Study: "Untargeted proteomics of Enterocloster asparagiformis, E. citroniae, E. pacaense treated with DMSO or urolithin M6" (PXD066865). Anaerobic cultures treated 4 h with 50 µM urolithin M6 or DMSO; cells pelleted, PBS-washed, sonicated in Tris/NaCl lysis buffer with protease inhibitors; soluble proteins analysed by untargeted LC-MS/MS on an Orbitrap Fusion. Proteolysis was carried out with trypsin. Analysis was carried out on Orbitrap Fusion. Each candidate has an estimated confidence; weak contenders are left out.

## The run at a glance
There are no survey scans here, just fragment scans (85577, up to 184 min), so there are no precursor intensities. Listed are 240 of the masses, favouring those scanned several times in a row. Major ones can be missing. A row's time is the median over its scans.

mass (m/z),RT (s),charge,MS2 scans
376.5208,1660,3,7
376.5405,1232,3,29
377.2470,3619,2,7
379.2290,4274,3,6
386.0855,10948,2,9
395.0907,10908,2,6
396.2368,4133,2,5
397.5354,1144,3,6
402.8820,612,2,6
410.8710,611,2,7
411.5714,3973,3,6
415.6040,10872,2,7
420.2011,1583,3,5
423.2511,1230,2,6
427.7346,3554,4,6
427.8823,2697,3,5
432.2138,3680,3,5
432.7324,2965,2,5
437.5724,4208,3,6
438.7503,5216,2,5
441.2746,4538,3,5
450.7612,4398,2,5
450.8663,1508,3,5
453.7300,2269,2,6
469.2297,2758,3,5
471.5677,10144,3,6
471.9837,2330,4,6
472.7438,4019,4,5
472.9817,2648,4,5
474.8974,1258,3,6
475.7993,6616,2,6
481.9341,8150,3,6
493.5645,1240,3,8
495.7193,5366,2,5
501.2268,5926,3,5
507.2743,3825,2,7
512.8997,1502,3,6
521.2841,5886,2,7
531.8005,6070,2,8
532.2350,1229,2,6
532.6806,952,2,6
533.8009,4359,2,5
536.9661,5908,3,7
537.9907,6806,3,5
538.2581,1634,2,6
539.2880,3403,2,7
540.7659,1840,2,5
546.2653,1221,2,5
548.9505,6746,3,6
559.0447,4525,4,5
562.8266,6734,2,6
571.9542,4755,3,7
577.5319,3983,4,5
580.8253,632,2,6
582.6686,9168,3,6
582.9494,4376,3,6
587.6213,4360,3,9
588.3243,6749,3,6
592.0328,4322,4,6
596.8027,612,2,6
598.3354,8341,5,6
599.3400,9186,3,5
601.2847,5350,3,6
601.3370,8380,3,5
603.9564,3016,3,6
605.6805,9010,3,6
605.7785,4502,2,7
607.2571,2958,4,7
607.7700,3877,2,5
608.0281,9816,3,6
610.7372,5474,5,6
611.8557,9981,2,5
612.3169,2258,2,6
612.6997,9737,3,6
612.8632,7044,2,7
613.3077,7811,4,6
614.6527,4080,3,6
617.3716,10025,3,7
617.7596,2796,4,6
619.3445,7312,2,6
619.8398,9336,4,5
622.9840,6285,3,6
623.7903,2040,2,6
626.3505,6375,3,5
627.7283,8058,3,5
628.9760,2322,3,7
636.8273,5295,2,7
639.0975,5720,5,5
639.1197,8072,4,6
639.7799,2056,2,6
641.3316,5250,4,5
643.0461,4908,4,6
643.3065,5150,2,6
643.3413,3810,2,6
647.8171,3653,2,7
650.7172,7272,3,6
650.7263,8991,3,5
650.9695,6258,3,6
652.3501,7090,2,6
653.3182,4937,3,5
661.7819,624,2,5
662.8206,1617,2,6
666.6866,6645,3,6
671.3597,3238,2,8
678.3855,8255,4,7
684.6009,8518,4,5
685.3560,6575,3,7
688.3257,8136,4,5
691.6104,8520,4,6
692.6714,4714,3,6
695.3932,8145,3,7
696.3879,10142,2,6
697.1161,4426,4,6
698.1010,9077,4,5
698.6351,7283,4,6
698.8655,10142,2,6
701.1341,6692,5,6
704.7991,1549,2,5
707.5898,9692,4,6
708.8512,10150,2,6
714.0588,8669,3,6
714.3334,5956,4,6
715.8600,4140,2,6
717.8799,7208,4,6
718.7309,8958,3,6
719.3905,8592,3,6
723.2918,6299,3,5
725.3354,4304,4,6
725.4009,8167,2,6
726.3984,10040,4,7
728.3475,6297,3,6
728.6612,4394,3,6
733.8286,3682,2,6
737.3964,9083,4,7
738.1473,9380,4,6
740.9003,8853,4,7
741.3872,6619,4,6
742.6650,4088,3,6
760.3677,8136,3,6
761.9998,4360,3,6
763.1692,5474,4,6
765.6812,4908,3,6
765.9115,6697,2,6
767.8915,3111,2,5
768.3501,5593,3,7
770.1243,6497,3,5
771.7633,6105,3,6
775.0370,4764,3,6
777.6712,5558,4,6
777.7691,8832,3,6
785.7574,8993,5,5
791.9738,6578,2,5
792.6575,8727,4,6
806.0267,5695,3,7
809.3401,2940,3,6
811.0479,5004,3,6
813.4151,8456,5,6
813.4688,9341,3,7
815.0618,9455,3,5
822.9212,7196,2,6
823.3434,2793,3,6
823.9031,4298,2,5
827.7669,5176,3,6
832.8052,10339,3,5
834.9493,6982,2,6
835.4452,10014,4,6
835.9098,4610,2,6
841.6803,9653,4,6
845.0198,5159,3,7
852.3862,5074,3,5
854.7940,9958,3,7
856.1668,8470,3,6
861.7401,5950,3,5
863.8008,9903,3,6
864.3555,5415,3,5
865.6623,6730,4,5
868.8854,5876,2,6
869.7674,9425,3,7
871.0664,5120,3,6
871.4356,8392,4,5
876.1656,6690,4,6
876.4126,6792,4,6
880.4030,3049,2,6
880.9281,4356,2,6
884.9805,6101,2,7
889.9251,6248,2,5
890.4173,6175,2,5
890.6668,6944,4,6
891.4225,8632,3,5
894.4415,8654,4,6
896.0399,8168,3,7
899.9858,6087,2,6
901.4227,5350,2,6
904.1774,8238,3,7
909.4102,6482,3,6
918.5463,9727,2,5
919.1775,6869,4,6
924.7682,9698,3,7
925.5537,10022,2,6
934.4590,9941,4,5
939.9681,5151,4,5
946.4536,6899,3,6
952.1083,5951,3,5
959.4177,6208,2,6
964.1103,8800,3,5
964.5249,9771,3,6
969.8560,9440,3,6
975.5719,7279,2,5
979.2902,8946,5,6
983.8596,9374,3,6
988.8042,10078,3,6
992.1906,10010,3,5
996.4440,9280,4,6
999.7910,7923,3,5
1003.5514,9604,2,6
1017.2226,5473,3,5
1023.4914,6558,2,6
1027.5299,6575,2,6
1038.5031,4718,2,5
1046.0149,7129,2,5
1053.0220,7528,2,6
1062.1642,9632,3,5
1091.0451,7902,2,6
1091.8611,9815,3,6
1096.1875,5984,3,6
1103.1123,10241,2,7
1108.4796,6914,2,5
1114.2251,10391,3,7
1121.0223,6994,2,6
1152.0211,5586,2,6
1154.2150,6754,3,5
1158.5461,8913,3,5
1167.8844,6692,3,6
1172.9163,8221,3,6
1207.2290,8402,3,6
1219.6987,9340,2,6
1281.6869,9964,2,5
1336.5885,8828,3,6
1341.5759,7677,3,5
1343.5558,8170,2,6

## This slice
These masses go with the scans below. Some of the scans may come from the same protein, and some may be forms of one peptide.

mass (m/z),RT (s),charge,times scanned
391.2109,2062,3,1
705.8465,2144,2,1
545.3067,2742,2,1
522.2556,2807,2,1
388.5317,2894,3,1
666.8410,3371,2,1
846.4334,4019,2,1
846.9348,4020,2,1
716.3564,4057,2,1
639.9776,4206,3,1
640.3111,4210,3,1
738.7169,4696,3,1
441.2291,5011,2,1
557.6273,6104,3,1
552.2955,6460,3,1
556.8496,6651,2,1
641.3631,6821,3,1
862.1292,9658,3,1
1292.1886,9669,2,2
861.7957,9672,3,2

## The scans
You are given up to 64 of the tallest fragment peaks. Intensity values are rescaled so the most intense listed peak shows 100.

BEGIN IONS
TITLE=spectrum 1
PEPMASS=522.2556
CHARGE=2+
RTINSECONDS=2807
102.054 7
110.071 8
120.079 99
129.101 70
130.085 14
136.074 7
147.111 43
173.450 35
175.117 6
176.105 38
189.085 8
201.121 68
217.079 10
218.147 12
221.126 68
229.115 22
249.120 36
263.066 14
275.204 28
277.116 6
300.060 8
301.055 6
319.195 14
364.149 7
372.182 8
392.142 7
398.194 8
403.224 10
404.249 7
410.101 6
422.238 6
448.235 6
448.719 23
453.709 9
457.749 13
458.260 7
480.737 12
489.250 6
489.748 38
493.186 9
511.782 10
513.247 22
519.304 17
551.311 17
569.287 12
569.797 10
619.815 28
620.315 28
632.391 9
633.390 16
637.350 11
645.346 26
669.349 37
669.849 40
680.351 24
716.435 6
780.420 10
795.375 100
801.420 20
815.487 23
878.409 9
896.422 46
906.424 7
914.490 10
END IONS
Top hit: FTDEFEKK
ID confidence: confident, 99%
Next best: none in contention
Source protein: CDP-6-deoxy-D-xylo-4-hexulose-3-dehydrase (ABID13_002899, A0ABV2FZI1, Enterocloster citroniae)
Peak identities: y1 +K = 147.11; y2 +K = 275.20; y3 +E = 404.25; y4 +F = 551.31; y5 +E = 680.35; y6 +D = 795.38; y6^2 = 398.19; y7 +T = 896.42; y7^2 = 448.72; b2 +FT = 249.12; b3 +D = 364.15; b4 +E = 493.19; y1-H2O = 129.10; y1-NH3 = 130.09; y7-H2O = 878.41; a2 = 221.13; precursor-H2O^2 = 513.25; int. TD-CO = 189.09; int. TD = 217.08; int. EF = 277.12; int. DEF = 392.14; imm E = 102.05; imm F = 120.08

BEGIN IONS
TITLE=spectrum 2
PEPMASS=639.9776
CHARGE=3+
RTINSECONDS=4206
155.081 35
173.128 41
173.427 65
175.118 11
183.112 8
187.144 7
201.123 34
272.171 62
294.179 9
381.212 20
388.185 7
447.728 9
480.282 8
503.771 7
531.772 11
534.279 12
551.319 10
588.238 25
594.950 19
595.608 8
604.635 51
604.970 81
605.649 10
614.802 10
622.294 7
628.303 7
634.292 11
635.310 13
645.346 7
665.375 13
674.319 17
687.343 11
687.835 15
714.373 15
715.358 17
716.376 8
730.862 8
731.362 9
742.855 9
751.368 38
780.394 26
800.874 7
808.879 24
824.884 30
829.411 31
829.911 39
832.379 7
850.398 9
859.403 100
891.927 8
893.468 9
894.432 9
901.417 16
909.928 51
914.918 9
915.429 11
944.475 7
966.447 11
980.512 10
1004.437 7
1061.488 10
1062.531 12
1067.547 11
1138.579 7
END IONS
Top hit: VTTDQGRTDTEYAVSFK
ID confidence: confident, 99%
Next best: none in contention
Source protein: Type III pantothenate kinase (coaX, A0A3E2VF27, Enterocloster citroniae)
Peak identities: y2 +FK = 294.18; y3 +S = 381.21; y4 +V = 480.28; y5 +A = 551.32; y6 +Y = 714.37; y8 +TE = 944.48; y12^2 = 687.34; y13^2 +Q = 751.37; y14^2 +D = 808.88; y15^2 +T = 859.40; y16^2 +T = 909.93; b2 +VT = 201.12; y13-NH3^2 = 742.86; y15-H2O^2 = 850.40; y16-NH3^2 = 901.42; b2-H2O = 183.11; a2 = 173.13

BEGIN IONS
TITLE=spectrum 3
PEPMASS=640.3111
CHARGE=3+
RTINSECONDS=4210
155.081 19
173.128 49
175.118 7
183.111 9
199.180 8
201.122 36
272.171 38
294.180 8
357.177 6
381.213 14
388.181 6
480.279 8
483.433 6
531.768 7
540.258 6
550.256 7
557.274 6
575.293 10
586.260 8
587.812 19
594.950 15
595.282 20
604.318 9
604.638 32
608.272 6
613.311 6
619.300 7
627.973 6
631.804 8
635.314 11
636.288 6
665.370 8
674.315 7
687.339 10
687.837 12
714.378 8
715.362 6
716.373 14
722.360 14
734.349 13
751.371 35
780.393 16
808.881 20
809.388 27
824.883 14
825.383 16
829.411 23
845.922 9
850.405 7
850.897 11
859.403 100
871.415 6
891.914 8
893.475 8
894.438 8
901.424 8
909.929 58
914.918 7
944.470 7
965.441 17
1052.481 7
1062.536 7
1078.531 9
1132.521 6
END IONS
Top hit: VTTDQGRTDTEYAVSFK via the M+1 peak
ID confidence: confident, 99%
Next best: none in contention
Source protein: Type III pantothenate kinase (coaX, A0A3E2VF27, Enterocloster citroniae)
Peak identities: y2 +FK = 294.18; y3 +S = 381.21; y4 +V = 480.28; y6 +YA = 714.38; y8 +TE = 944.47; y12^2 = 687.34; y13^2 +Q = 751.37; y14^2 +D = 808.88; y15^2 +T = 859.40; y16^2 +T = 909.93; b2 +VT = 201.12; y15-H2O^2 = 850.41; y15-NH3^2 = 850.90; y16-NH3^2 = 901.42; b2-H2O = 183.11; a2 = 173.13; y12^2 isotope = 687.84; y14^2 isotope = 809.39

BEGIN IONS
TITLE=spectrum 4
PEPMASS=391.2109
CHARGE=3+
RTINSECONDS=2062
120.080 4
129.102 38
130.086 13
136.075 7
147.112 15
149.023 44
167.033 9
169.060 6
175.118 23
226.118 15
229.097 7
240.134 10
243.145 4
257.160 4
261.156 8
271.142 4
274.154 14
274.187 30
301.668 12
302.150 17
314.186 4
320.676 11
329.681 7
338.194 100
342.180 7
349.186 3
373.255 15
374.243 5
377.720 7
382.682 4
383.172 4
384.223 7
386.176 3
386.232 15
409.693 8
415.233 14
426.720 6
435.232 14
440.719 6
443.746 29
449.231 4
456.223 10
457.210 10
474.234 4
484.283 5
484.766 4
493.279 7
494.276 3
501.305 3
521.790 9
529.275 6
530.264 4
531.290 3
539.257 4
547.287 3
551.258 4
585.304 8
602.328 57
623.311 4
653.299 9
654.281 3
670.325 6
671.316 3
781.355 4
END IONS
Top hit: EGVDRNQVVR
ID confidence: confident, 99%
Next best: none in contention
Source protein: CDP-6-deoxy-D-xylo-4-hexulose-3-dehydrase (ABID13_002899, A0ABV2FZI1, Enterocloster citroniae)
Peak identities: y1 +R = 175.12; y2 +V = 274.19; y3 +V = 373.26; y6^2 +RNQ = 386.23; y7^2 +D = 443.75; y8^2 +V = 493.28; y9^2 +G = 521.79; b6 = 671.32; y2-NH3 = 257.16; y4-NH3 = 484.28; y6-NH3^2 = 377.72; y7-NH3^2 = 435.23; y8-NH3^2 = 484.77; b2-H2O = 169.06; b5-H2O = 539.26; b6-H2O = 653.30; b6-NH3 = 654.28; b7-H2O = 781.36; b8-H2O^2 = 440.72; int. DRN = 386.18

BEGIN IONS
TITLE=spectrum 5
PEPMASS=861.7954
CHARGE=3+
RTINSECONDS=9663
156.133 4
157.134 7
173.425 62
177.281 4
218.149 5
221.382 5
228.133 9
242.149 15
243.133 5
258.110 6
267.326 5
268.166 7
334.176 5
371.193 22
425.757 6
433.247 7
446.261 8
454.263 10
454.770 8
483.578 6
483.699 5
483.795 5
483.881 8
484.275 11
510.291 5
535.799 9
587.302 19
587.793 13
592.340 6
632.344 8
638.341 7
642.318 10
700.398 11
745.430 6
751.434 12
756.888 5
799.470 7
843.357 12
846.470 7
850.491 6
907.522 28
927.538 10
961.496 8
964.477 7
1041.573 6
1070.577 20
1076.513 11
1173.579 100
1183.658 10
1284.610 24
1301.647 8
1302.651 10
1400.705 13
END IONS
Top hit: LQELPGIVGYIVQPDDTLWDIAK
ID confidence: confident, 99%
Next best: none in contention
Source protein: LysM domain-containing protein (ABID13_002504, A0ABV2FXW3, Enterocloster citroniae)
Peak identities: y2 +AK = 218.15; y4 +DI = 446.26; y5 +W = 632.34; y6 +L = 745.43; y7 +T = 846.47; y8 +D = 961.50; y9 +D = 1076.51; y10 +P = 1173.58; y10^2 = 587.30; y11 +Q = 1301.65; y12 +V = 1400.71; b2 +LQ = 242.15; b3 +E = 371.19; b4 +L = 484.28; b6 +PG = 638.34; b7 +I = 751.43; b8 +V = 850.49; b9 +G = 907.52; b10 +Y = 1070.58; b11 +I = 1183.66; y11-NH3 = 1284.61; y11-H2O^2 = 642.32; int. VQ = 228.13; int. EL = 243.13; int. QE = 258.11; int. LPG = 268.17; int. GYI = 334.18; y11 isotope = 1302.65

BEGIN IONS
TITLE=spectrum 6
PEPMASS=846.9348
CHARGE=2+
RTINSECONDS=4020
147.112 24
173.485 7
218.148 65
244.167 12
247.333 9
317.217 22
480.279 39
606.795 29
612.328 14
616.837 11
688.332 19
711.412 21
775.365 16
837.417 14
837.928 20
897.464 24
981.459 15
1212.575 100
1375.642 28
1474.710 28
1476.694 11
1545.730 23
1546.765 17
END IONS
Top hit: IRENVVGEEADYVAK via the M+1 peak
ID confidence: probable, 90%
Next best: none in contention
Source protein: Uncharacterized protein (CLOSTASPAR_06769, C0DBW2, [Clostridium] asparagiforme)
Peak identities: y1 +K = 147.11; y2 +A = 218.15; y3 +V = 317.22; y4 +Y = 480.28; y9 = 981.46; b6 = 711.41; b8 +GE = 897.46; b11 +EAD = 1212.58; b11^2 = 606.80; b12 +Y = 1375.64; b12^2 = 688.33; b13 +V = 1474.71; b14 +A = 1545.73; precursor-H2O^2 = 837.42; precursor-NH3^2 = 837.93

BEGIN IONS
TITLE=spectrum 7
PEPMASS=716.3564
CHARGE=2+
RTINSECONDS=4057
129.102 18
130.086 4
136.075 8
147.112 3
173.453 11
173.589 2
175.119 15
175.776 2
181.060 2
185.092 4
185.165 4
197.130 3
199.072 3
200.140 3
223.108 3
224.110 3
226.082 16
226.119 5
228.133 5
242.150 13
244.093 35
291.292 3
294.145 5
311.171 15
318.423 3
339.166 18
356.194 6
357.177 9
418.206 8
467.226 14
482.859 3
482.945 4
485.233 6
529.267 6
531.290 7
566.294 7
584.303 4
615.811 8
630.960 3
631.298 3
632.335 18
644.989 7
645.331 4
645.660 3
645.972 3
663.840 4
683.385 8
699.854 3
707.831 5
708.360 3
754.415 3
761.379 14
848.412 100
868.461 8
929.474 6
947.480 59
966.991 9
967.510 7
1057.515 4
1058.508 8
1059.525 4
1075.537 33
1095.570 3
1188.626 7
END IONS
Top hit: ENIQVSETIQDR
ID confidence: confident, 99%
Next best: none in contention
Source protein: Cell division protein ZapA (zapA, A0ABV1D0P1, Enterocloster hominis)
Peak identities: y1 +R = 175.12; y3 +QD = 418.21; y4 +I = 531.29; y5 +T = 632.34; y6 +E = 761.38; y7 +S = 848.41; y8 +V = 947.48; y9 +Q = 1075.54; y10 +I = 1188.63; b2 +EN = 244.09; b3 +I = 357.18; b4 +Q = 485.23; b5 +V = 584.30; y8-H2O = 929.47; y9-NH3 = 1058.51; y9-H2O^2 = 529.27; b2-H2O = 226.08; b3-H2O = 339.17; b4-H2O = 467.23; b5-H2O = 566.29; int. NI-CO = 200.14; int. NI = 228.13; int. IQ = 242.15; int. NIQ = 356.19

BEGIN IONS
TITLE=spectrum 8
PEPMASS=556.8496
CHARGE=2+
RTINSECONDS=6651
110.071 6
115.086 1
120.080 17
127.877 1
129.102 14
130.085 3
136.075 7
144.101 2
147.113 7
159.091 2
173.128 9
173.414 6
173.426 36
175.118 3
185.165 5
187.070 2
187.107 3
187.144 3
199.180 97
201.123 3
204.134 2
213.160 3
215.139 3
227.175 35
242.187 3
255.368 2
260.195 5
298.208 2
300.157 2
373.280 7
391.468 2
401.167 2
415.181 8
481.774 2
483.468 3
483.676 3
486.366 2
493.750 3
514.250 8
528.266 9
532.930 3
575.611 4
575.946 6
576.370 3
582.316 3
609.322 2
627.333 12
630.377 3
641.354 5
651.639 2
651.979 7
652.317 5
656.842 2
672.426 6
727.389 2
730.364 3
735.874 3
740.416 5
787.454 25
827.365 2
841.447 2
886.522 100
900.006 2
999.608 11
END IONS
Top hit: IIVDDALLLK
ID confidence: confident, 99%
Next best: none in contention
Source protein: Type III pantothenate kinase (coaX, A0A3E2VF27, Enterocloster citroniae)
Peak identities: y1 +K = 147.11; y2 +L = 260.20; y3 +L = 373.28; y4 +L = 486.37; y6 +DA = 672.43; y7 +D = 787.45; y8 +V = 886.52; y9 +I = 999.61; b2 +II = 227.18; b6 = 627.33; b7 +L = 740.42; y1-H2O = 129.10; y1-NH3 = 130.09; y2-H2O = 242.19; b6-H2O = 609.32; a2 = 199.18; int. IV-CO = 185.17; int. DA = 187.07; int. IV = 213.16; int. DAL = 300.16; int. VDDA = 401.17; int. DDAL = 415.18

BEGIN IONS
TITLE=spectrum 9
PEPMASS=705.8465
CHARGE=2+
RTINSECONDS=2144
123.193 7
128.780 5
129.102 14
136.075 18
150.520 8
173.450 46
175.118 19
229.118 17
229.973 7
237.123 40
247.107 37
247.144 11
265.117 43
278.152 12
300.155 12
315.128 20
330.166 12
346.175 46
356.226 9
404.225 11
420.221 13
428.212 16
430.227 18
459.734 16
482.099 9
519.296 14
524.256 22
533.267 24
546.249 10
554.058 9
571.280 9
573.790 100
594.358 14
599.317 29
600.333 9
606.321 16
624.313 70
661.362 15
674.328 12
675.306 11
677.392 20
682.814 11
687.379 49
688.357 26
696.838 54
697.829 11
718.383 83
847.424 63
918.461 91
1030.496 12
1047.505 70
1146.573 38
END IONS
Top hit: YTVEAEGKEQTR
ID confidence: confident, 99%
Next best: none in contention
Source protein: CDP-6-deoxy-D-xylo-4-hexulose-3-dehydrase (ABID13_002899, A0ABV2FZI1, Enterocloster citroniae)
Peak identities: y1 +R = 175.12; y3 +QT = 404.23; y4 +E = 533.27; y5 +K = 661.36; y6 +G = 718.38; y7 +E = 847.42; y8 +A = 918.46; y8^2 = 459.73; y9 +E = 1047.51; y9^2 = 524.26; y10 +V = 1146.57; y10^2 = 573.79; y11^2 +T = 624.31; b2 +YT = 265.12; b2-H2O = 247.11; b3-H2O = 346.18; a2 = 237.12; precursor-H2O^2 = 696.84; int. VE = 229.12; int. VEA = 300.16; int. TVE = 330.17; imm Y = 136.08

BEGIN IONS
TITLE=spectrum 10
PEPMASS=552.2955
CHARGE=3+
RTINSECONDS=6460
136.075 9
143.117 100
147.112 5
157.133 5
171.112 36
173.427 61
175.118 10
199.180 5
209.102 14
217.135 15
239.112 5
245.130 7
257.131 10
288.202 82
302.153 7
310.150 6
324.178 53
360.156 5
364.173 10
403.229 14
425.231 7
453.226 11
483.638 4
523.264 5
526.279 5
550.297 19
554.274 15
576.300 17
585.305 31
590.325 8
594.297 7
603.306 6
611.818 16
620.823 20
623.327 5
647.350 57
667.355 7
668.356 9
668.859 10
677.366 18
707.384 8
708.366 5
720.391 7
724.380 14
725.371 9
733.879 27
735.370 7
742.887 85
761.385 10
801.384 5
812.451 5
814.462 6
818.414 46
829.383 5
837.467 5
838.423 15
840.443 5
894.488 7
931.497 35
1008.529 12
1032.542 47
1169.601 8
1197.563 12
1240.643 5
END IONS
Top hit: AVMIAHTLGNPFDLR
ID confidence: confident, 99%
Next best: none in contention
Source protein: CDP-6-deoxy-D-xylo-4-hexulose-3-dehydrase (ABID13_002899, A0ABV2FZI1, Enterocloster citroniae)
Peak identities: y1 +R = 175.12; y2 +L = 288.20; y3 +D = 403.23; y4 +F = 550.30; y5 +P = 647.35; y5^2 = 324.18; y6 +N = 761.39; y7 +G = 818.41; y8 +L = 931.50; y9 +T = 1032.54; y10 +H = 1169.60; y10^2 = 585.31; y11 +A = 1240.64; y11^2 = 620.82; y12^2 +I = 677.37; y13^2 +M = 742.89; b2 +AV = 171.11; b3 +M = 302.15; b6 +IAH = 623.33; b7 +T = 724.38; b8 +L = 837.47; b9 +G = 894.49; b10 +N = 1008.53; y7-NH3 = 801.38; y10-H2O^2 = 576.30; y11-H2O^2 = 611.82; y12-H2O^2 = 668.36; y12-NH3^2 = 668.86; y13-H2O^2 = 733.88; a2 = 143.12; int. AH = 209.10; int. MI-CO = 217.14; int. HT = 239.11; int. MI = 245.13; int. AHT = 310.15; int. PFD = 360.16; int. MIAH = 453.23

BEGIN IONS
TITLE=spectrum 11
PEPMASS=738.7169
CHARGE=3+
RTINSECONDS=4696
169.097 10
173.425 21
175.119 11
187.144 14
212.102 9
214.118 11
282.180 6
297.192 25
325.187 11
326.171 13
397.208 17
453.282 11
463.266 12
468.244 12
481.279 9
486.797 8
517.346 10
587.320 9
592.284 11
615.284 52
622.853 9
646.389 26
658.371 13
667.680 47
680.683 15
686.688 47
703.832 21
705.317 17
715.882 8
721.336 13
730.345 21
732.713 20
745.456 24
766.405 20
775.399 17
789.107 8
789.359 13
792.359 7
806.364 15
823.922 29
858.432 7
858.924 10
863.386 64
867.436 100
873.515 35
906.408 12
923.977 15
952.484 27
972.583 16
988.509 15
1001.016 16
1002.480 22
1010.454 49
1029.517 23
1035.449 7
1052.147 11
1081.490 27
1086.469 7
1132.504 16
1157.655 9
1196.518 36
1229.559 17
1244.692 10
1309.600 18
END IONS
Top hit: GVGPGLSDTDASGQVQVETLKR
ID confidence: confident, 99%
Next best: none in contention
Source protein: LysM domain-containing protein (ABID13_002504, A0ABV2FXW3, Enterocloster citroniae)
Peak identities: y1 +R = 175.12; y4 +TLK = 517.35; y5 +E = 646.39; y6 +V = 745.46; y7 +Q = 873.52; y8 +V = 972.58; y8^2 = 486.80; y10 +GQ = 1157.66; y11 +S = 1244.69; y11^2 = 622.85; y12^2 +A = 658.37; y13^2 +D = 715.88; y14^2 +T = 766.41; y15^2 +D = 823.92; y16^2 +S = 867.44; y17^2 +L = 923.98; y18^2 +G = 952.48; y19^2 +P = 1001.02; y19^3 = 667.68; y20^2 +G = 1029.52; y20^3 = 686.69; b3 +GVG = 214.12; b6 +PGL = 481.28; y16-H2O^2 = 858.43; y16-NH3^2 = 858.92; b6-H2O = 463.27; a6 = 453.28; precursor-H2O^3 = 732.71; int. GPG = 212.10; int. GPGL = 325.19
Looks chimeric with: VNPIKGTYDPPENAEWGSSR, charge 3, m/z 739.69; its peaks: y5 = 592.28; y7 = 792.36; y8 = 906.41; b9 = 988.51; y9 = 1035.45; y10 = 1132.50; y11 = 1229.56

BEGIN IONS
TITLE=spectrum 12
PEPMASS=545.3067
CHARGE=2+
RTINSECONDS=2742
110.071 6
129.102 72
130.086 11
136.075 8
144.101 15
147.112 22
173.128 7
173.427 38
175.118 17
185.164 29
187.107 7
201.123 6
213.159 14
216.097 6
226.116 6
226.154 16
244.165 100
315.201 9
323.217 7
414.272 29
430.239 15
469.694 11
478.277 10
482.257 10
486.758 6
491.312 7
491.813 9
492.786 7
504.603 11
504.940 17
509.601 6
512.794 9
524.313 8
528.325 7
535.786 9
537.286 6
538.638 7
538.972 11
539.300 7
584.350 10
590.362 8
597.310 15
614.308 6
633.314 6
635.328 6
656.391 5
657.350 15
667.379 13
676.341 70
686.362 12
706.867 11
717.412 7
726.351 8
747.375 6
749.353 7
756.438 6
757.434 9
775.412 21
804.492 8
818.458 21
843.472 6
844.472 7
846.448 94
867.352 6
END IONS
Top hit: RLYAGDVAPK
ID confidence: confident, 99%
Next best: none in contention
Source protein: ABC transporter ATP-binding protein (WMQ36_29745, A0ABV1DHA2, Enterocloster hominis)
Peak identities: y1 +K = 147.11; y2 +P = 244.17; y3 +A = 315.20; y4 +V = 414.27; y7 +AGD = 657.35; b6 = 676.34; b7 +V = 775.41; b8 +A = 846.45; y1-H2O = 129.10; y1-NH3 = 130.09; y2-H2O = 226.15; imm Y = 136.08

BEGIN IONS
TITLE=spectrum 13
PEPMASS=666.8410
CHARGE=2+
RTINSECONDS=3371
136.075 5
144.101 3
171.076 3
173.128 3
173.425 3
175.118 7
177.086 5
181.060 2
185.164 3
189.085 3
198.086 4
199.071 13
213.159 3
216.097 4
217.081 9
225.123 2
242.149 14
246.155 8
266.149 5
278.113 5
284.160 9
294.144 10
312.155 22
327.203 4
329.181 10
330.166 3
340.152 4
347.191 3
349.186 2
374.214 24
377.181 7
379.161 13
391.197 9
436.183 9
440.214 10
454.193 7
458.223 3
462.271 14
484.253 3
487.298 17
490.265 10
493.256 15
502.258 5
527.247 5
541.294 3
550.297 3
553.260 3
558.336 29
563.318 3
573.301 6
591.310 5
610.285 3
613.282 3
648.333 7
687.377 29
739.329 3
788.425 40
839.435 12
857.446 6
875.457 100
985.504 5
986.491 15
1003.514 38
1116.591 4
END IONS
Top hit: ESIQSTEAIQAR
ID confidence: confident, 99%
Next best: none in contention
Source protein: Cell division protein ZapA (zapA, A0ABV1D0P1, Enterocloster hominis)
Peak identities: y1 +R = 175.12; y2 +A = 246.16; y3 +Q = 374.21; y4 +I = 487.30; y5 +A = 558.34; y6 +E = 687.38; y7 +T = 788.43; y8 +S = 875.46; y9 +Q = 1003.51; y9^2 = 502.26; y10 +I = 1116.59; b2 +ES = 217.08; b3 +I = 330.17; b4 +Q = 458.22; y8-H2O = 857.45; y9-H2O = 985.50; y9-NH3 = 986.49; y9-H2O^2 = 493.26; b2-H2O = 199.07; b3-H2O = 312.16; b4-H2O = 440.21; b5-H2O = 527.25; a2 = 189.09; int. QS-H2O = 198.09; int. QS = 216.10; int. IQ = 242.15; int. SIQ = 329.18

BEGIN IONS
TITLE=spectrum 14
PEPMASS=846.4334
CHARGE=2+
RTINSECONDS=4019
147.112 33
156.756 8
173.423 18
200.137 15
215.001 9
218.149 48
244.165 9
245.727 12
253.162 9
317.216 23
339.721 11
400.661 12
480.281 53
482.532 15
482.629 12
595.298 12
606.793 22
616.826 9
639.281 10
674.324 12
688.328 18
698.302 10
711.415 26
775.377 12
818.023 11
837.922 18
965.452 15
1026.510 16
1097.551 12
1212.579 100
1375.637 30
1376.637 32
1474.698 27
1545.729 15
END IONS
Top hit: IRENVVGEEADYVAK
ID confidence: confident, 99%
Next best: none in contention
Source protein: Uncharacterized protein (CLOSTASPAR_06769, C0DBW2, [Clostridium] asparagiforme)
Peak identities: y1 +K = 147.11; y2 +A = 218.15; y3 +V = 317.22; y4 +Y = 480.28; y5 +D = 595.30; b6 = 711.42; b9 +GEE = 1026.51; b10 +A = 1097.55; b11 +D = 1212.58; b11^2 = 606.79; b12 +Y = 1375.64; b12^2 = 688.33; b13 +V = 1474.70; b14 +A = 1545.73; y2-H2O = 200.14; b2-NH3 = 253.16; precursor-NH3^2 = 837.92; b12 isotope = 1376.64

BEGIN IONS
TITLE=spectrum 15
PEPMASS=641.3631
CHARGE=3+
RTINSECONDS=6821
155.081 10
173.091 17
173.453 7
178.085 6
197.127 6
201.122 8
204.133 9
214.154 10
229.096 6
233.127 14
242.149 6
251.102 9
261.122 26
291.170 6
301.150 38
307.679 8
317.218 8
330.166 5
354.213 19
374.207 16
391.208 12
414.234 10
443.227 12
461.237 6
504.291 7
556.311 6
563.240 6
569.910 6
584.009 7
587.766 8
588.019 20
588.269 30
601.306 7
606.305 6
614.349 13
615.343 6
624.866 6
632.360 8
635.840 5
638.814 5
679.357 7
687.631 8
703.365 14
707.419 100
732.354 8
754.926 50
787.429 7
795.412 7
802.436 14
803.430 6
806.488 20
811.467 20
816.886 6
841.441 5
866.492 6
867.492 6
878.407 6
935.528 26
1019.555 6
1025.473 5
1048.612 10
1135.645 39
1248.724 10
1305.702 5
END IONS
Top hit: TAQLPYISLEVPGHVIGK
ID confidence: confident, 99%
Next best: none in contention
Source protein: Type III pantothenate kinase (coaX, A0A3E2VF27, Enterocloster citroniae)
Peak identities: y2 +GK = 204.13; y3 +I = 317.22; y7 = 707.42; y7^2 = 354.21; y8 +V = 806.49; y9 +E = 935.53; y10 +L = 1048.61; y11 +S = 1135.65; y12 +I = 1248.72; y12^2 = 624.87; y14^2 +PY = 754.93; y15^2 +L = 811.47; b2 +TA = 173.09; b3 +Q = 301.15; b4 +L = 414.23; b7 +PYI = 787.43; b15^2 = 803.43; y16-H2O^2 = 866.49; b2-H2O = 155.08; int. VP = 197.13; int. IS = 201.12; int. QL-CO = 214.15; int. PY-CO = 233.13; int. QL = 242.15; int. PY = 261.12; int. SLE = 330.17; int. LPY = 374.21; int. VPGH = 391.21; int. PYIS = 461.24; int. PGHVI = 504.29; int. PYISLE = 703.37

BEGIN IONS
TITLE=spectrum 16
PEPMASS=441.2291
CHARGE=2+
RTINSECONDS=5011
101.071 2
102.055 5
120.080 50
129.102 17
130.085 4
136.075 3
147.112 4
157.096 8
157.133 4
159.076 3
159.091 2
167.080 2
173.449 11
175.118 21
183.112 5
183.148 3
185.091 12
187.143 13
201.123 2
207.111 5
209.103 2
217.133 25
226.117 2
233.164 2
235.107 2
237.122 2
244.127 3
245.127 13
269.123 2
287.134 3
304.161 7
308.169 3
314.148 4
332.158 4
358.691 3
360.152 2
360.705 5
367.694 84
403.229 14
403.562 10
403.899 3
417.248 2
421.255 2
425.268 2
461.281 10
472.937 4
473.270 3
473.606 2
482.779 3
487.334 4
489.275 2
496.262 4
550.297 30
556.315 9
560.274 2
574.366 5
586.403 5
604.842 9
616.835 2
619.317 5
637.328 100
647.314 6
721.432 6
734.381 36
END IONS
Top hit: FPSFVER
ID confidence: confident, 99%
Next best: none in contention
Source protein: CDP-6-deoxy-D-xylo-4-hexulose-3-dehydrase (ABID13_002899, A0ABV2FZI1, Enterocloster citroniae)
Peak identities: y1 +R = 175.12; y2 +E = 304.16; y3 +V = 403.23; y4 +F = 550.30; y5 +S = 637.33; y6 +P = 734.38; y6^2 = 367.69; b2 +FP = 245.13; b3 +S = 332.16; y2-NH3 = 287.13; y5-H2O = 619.32; y6-H2O^2 = 358.69; b3-H2O = 314.15; a2 = 217.13; int. PS-CO = 157.10; int. PS-H2O = 167.08; int. PS = 185.09; int. SF-CO = 207.11; int. SF = 235.11; int. PSFVE = 560.27; imm E = 102.06; imm F = 120.08

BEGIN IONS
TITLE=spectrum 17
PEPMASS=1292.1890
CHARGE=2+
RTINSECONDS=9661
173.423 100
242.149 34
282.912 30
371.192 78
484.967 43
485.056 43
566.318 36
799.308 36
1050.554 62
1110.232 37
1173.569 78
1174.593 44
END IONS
Same neutral mass as scan 5, in a different charge state and at about the same time. Shared peaks include that scan's b2, b3 and y10.
Top hit: LQELPGIVGYIVQPDDTLWDIAK
ID confidence: possible, 60%
Next best: none in contention
Source protein: LysM domain-containing protein (ABID13_002504, A0ABV2FXW3, Enterocloster citroniae), if the peptide is right
Peak identities: y10 = 1173.57; y19^2 = 1050.55; b2 +LQ = 242.15; b3 +E = 371.19

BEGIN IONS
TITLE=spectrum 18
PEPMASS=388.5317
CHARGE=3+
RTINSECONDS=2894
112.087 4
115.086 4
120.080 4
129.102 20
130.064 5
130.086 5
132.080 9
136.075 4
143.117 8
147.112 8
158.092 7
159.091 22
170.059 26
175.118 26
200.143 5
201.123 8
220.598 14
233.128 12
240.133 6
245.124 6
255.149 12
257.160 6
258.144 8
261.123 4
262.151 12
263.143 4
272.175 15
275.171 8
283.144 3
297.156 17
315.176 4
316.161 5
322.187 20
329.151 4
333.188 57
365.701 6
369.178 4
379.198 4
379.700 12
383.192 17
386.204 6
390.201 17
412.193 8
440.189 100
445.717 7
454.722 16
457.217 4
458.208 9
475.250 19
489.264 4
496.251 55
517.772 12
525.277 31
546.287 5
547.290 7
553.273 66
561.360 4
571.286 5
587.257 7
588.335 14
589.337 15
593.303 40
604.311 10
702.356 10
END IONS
Top hit: EGDRIPYASR
ID confidence: confident, 99%
Next best: none in contention
Source protein: CDP-6-deoxy-D-xylo-4-hexulose-3-dehydrase (ABID13_002899, A0ABV2FZI1, Enterocloster citroniae)
Peak identities: y1 +R = 175.12; y2 +S = 262.15; y3 +A = 333.19; y4 +Y = 496.25; y5 +P = 593.30; y5^2 = 297.16; y8^2 +DRI = 489.26; y9^2 +G = 517.77; b5 = 571.29; y1-NH3 = 158.09; y2-NH3 = 245.12; y3-H2O = 315.18; y3-NH3 = 316.16; b4-H2O = 440.19; b4-H2O^2 = 220.60; b5-H2O = 553.27; int. PY-CO = 233.13; int. PY = 261.12; imm R-NH3 = 112.09; imm Y = 136.08

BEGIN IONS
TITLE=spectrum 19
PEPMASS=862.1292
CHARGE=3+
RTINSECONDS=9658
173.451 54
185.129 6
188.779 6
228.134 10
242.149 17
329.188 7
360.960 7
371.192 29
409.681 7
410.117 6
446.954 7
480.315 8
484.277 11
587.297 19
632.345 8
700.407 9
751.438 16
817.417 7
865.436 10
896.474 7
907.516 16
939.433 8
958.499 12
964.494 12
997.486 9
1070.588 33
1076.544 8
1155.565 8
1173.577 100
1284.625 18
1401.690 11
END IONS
Top hit: LQELPGIVGYIVQPDDTLWDIAK via the M+1 peak
ID confidence: probable, 90%
Next best: none in contention
Source protein: LysM domain-containing protein (ABID13_002504, A0ABV2FXW3, Enterocloster citroniae)
Peak identities: y5 = 632.35; y9 = 1076.54; y10 +P = 1173.58; y10^2 = 587.30; b2 +LQ = 242.15; b3 +E = 371.19; b4 +L = 484.28; b7 +PGI = 751.44; b9 +VG = 907.52; b10 +Y = 1070.59; y10-H2O = 1155.57; y11-NH3 = 1284.63; y17-H2O^2 = 964.49; int. IA = 185.13; int. VQ = 228.13

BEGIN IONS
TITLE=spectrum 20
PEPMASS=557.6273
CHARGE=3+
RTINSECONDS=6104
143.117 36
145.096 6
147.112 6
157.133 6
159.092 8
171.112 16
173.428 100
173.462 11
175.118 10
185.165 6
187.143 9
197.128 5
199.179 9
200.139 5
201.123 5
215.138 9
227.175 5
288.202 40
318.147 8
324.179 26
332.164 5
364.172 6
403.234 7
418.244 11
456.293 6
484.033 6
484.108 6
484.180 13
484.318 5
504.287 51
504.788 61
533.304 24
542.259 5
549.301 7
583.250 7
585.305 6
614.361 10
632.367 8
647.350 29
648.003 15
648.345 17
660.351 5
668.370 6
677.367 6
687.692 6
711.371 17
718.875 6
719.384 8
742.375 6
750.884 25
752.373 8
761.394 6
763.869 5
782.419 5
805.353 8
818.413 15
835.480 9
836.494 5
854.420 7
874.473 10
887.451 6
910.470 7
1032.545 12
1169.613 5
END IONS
Against scan 10, the neutral mass is about 16.00 Da heavier. Recurring here: that scan's y5, y5^2, y6, y7, y9, y10, y10^2 and y12^2. Moved by the same mass, divided by the ion's charge: scan 10's b3 to 318.15, y13^2 to 750.88.
Top hit: AVM(ox)IAHTLGNPFDLR
ID confidence: confident, 99%
Next best: none in contention
Source protein: CDP-6-deoxy-D-xylo-4-hexulose-3-dehydrase (ABID13_002899, A0ABV2FZI1, Enterocloster citroniae)
Peak identities: y1 +R = 175.12; y2 +L = 288.20; y3 +D = 403.23; y5 +PF = 647.35; y5^2 = 324.18; y6 +N = 761.39; y7 +G = 818.41; y9 +TL = 1032.55; y10 +H = 1169.61; y10^2 = 585.31; y12^2 +IA = 677.37; y13^2 +M(ox) = 750.88; b2 +AV = 171.11; b3 +M(ox) = 318.15; y13-NH3^2 = 742.38; a2 = 143.12; int. M(ox)IA = 332.16

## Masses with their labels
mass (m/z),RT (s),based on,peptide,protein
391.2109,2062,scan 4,EGVDRNQVVR,CDP-6-deoxy-D-xylo-4-hexulose-3-dehydrase (A0ABV2FZI1)
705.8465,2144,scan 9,YTVEAEGKEQTR,CDP-6-deoxy-D-xylo-4-hexulose-3-dehydrase (A0ABV2FZI1)
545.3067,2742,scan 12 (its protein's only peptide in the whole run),RLYAGDVAPK,ABC transporter ATP-binding protein (A0ABV1DHA2) (rests on one peptide)
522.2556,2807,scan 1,FTDEFEKK,CDP-6-deoxy-D-xylo-4-hexulose-3-dehydrase (A0ABV2FZI1)
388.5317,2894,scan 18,EGDRIPYASR,CDP-6-deoxy-D-xylo-4-hexulose-3-dehydrase (A0ABV2FZI1)
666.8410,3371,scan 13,ESIQSTEAIQAR,zapA
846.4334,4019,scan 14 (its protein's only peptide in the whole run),IRENVVGEEADYVAK,Uncharacterized protein (C0DBW2) (rests on one peptide)
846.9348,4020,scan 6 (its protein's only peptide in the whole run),IRENVVGEEADYVAK via the M+1 peak,Uncharacterized protein (C0DBW2) (rests on one peptide)
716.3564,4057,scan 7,ENIQVSETIQDR,zapA
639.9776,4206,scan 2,VTTDQGRTDTEYAVSFK,coaX
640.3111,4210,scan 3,VTTDQGRTDTEYAVSFK via the M+1 peak,coaX
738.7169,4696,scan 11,GVGPGLSDTDASGQVQVETLKR,LysM domain-containing protein (A0ABV2FXW3)
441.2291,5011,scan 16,FPSFVER,CDP-6-deoxy-D-xylo-4-hexulose-3-dehydrase (A0ABV2FZI1)
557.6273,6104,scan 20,AVM(ox)IAHTLGNPFDLR,CDP-6-deoxy-D-xylo-4-hexulose-3-dehydrase (A0ABV2FZI1)
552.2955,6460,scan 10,AVMIAHTLGNPFDLR,CDP-6-deoxy-D-xylo-4-hexulose-3-dehydrase (A0ABV2FZI1)
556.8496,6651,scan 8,IIVDDALLLK,coaX
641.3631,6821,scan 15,TAQLPYISLEVPGHVIGK,coaX
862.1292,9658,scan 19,LQELPGIVGYIVQPDDTLWDIAK via the M+1 peak,LysM domain-containing protein (A0ABV2FXW3)
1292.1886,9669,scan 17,LQELPGIVGYIVQPDDTLWDIAK (uncertain),"LysM domain-containing protein (A0ABV2FXW3), if the peptide is right"
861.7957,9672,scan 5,LQELPGIVGYIVQPDDTLWDIAK,LysM domain-containing protein (A0ABV2FXW3)

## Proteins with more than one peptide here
- Scans 1, 4, 9, 10, 16, 18 and 20: 6 peptides of CDP-6-deoxy-D-xylo-4-hexulose-3-dehydrase (ABID13_002899, A0ABV2FZI1, Enterocloster citroniae). These scans cover residues 34-43, 67-74, 165-179, 204-215, 318-324 and 365-374 of its 450 residues.
- Scans 2, 3, 8 and 15: 3 peptides of Type III pantothenate kinase (coaX, A0A3E2VF27, Enterocloster citroniae). These scans cover residues 28-44, 165-182 and 235-244 of its 258 residues.
- Scans 5, 11 and 19: 2 peptides of LysM domain-containing protein (ABID13_002504, A0ABV2FXW3, Enterocloster citroniae). These scans cover residues 152-173 and 479-501 of its 536 residues. Scan 17 may belong here too.
- Scans 7 and 13: 2 peptides of Cell division protein ZapA (zapA, A0ABV1D0P1, Enterocloster hominis). These scans cover residues 256-267 and 292-303 of its 406 residues.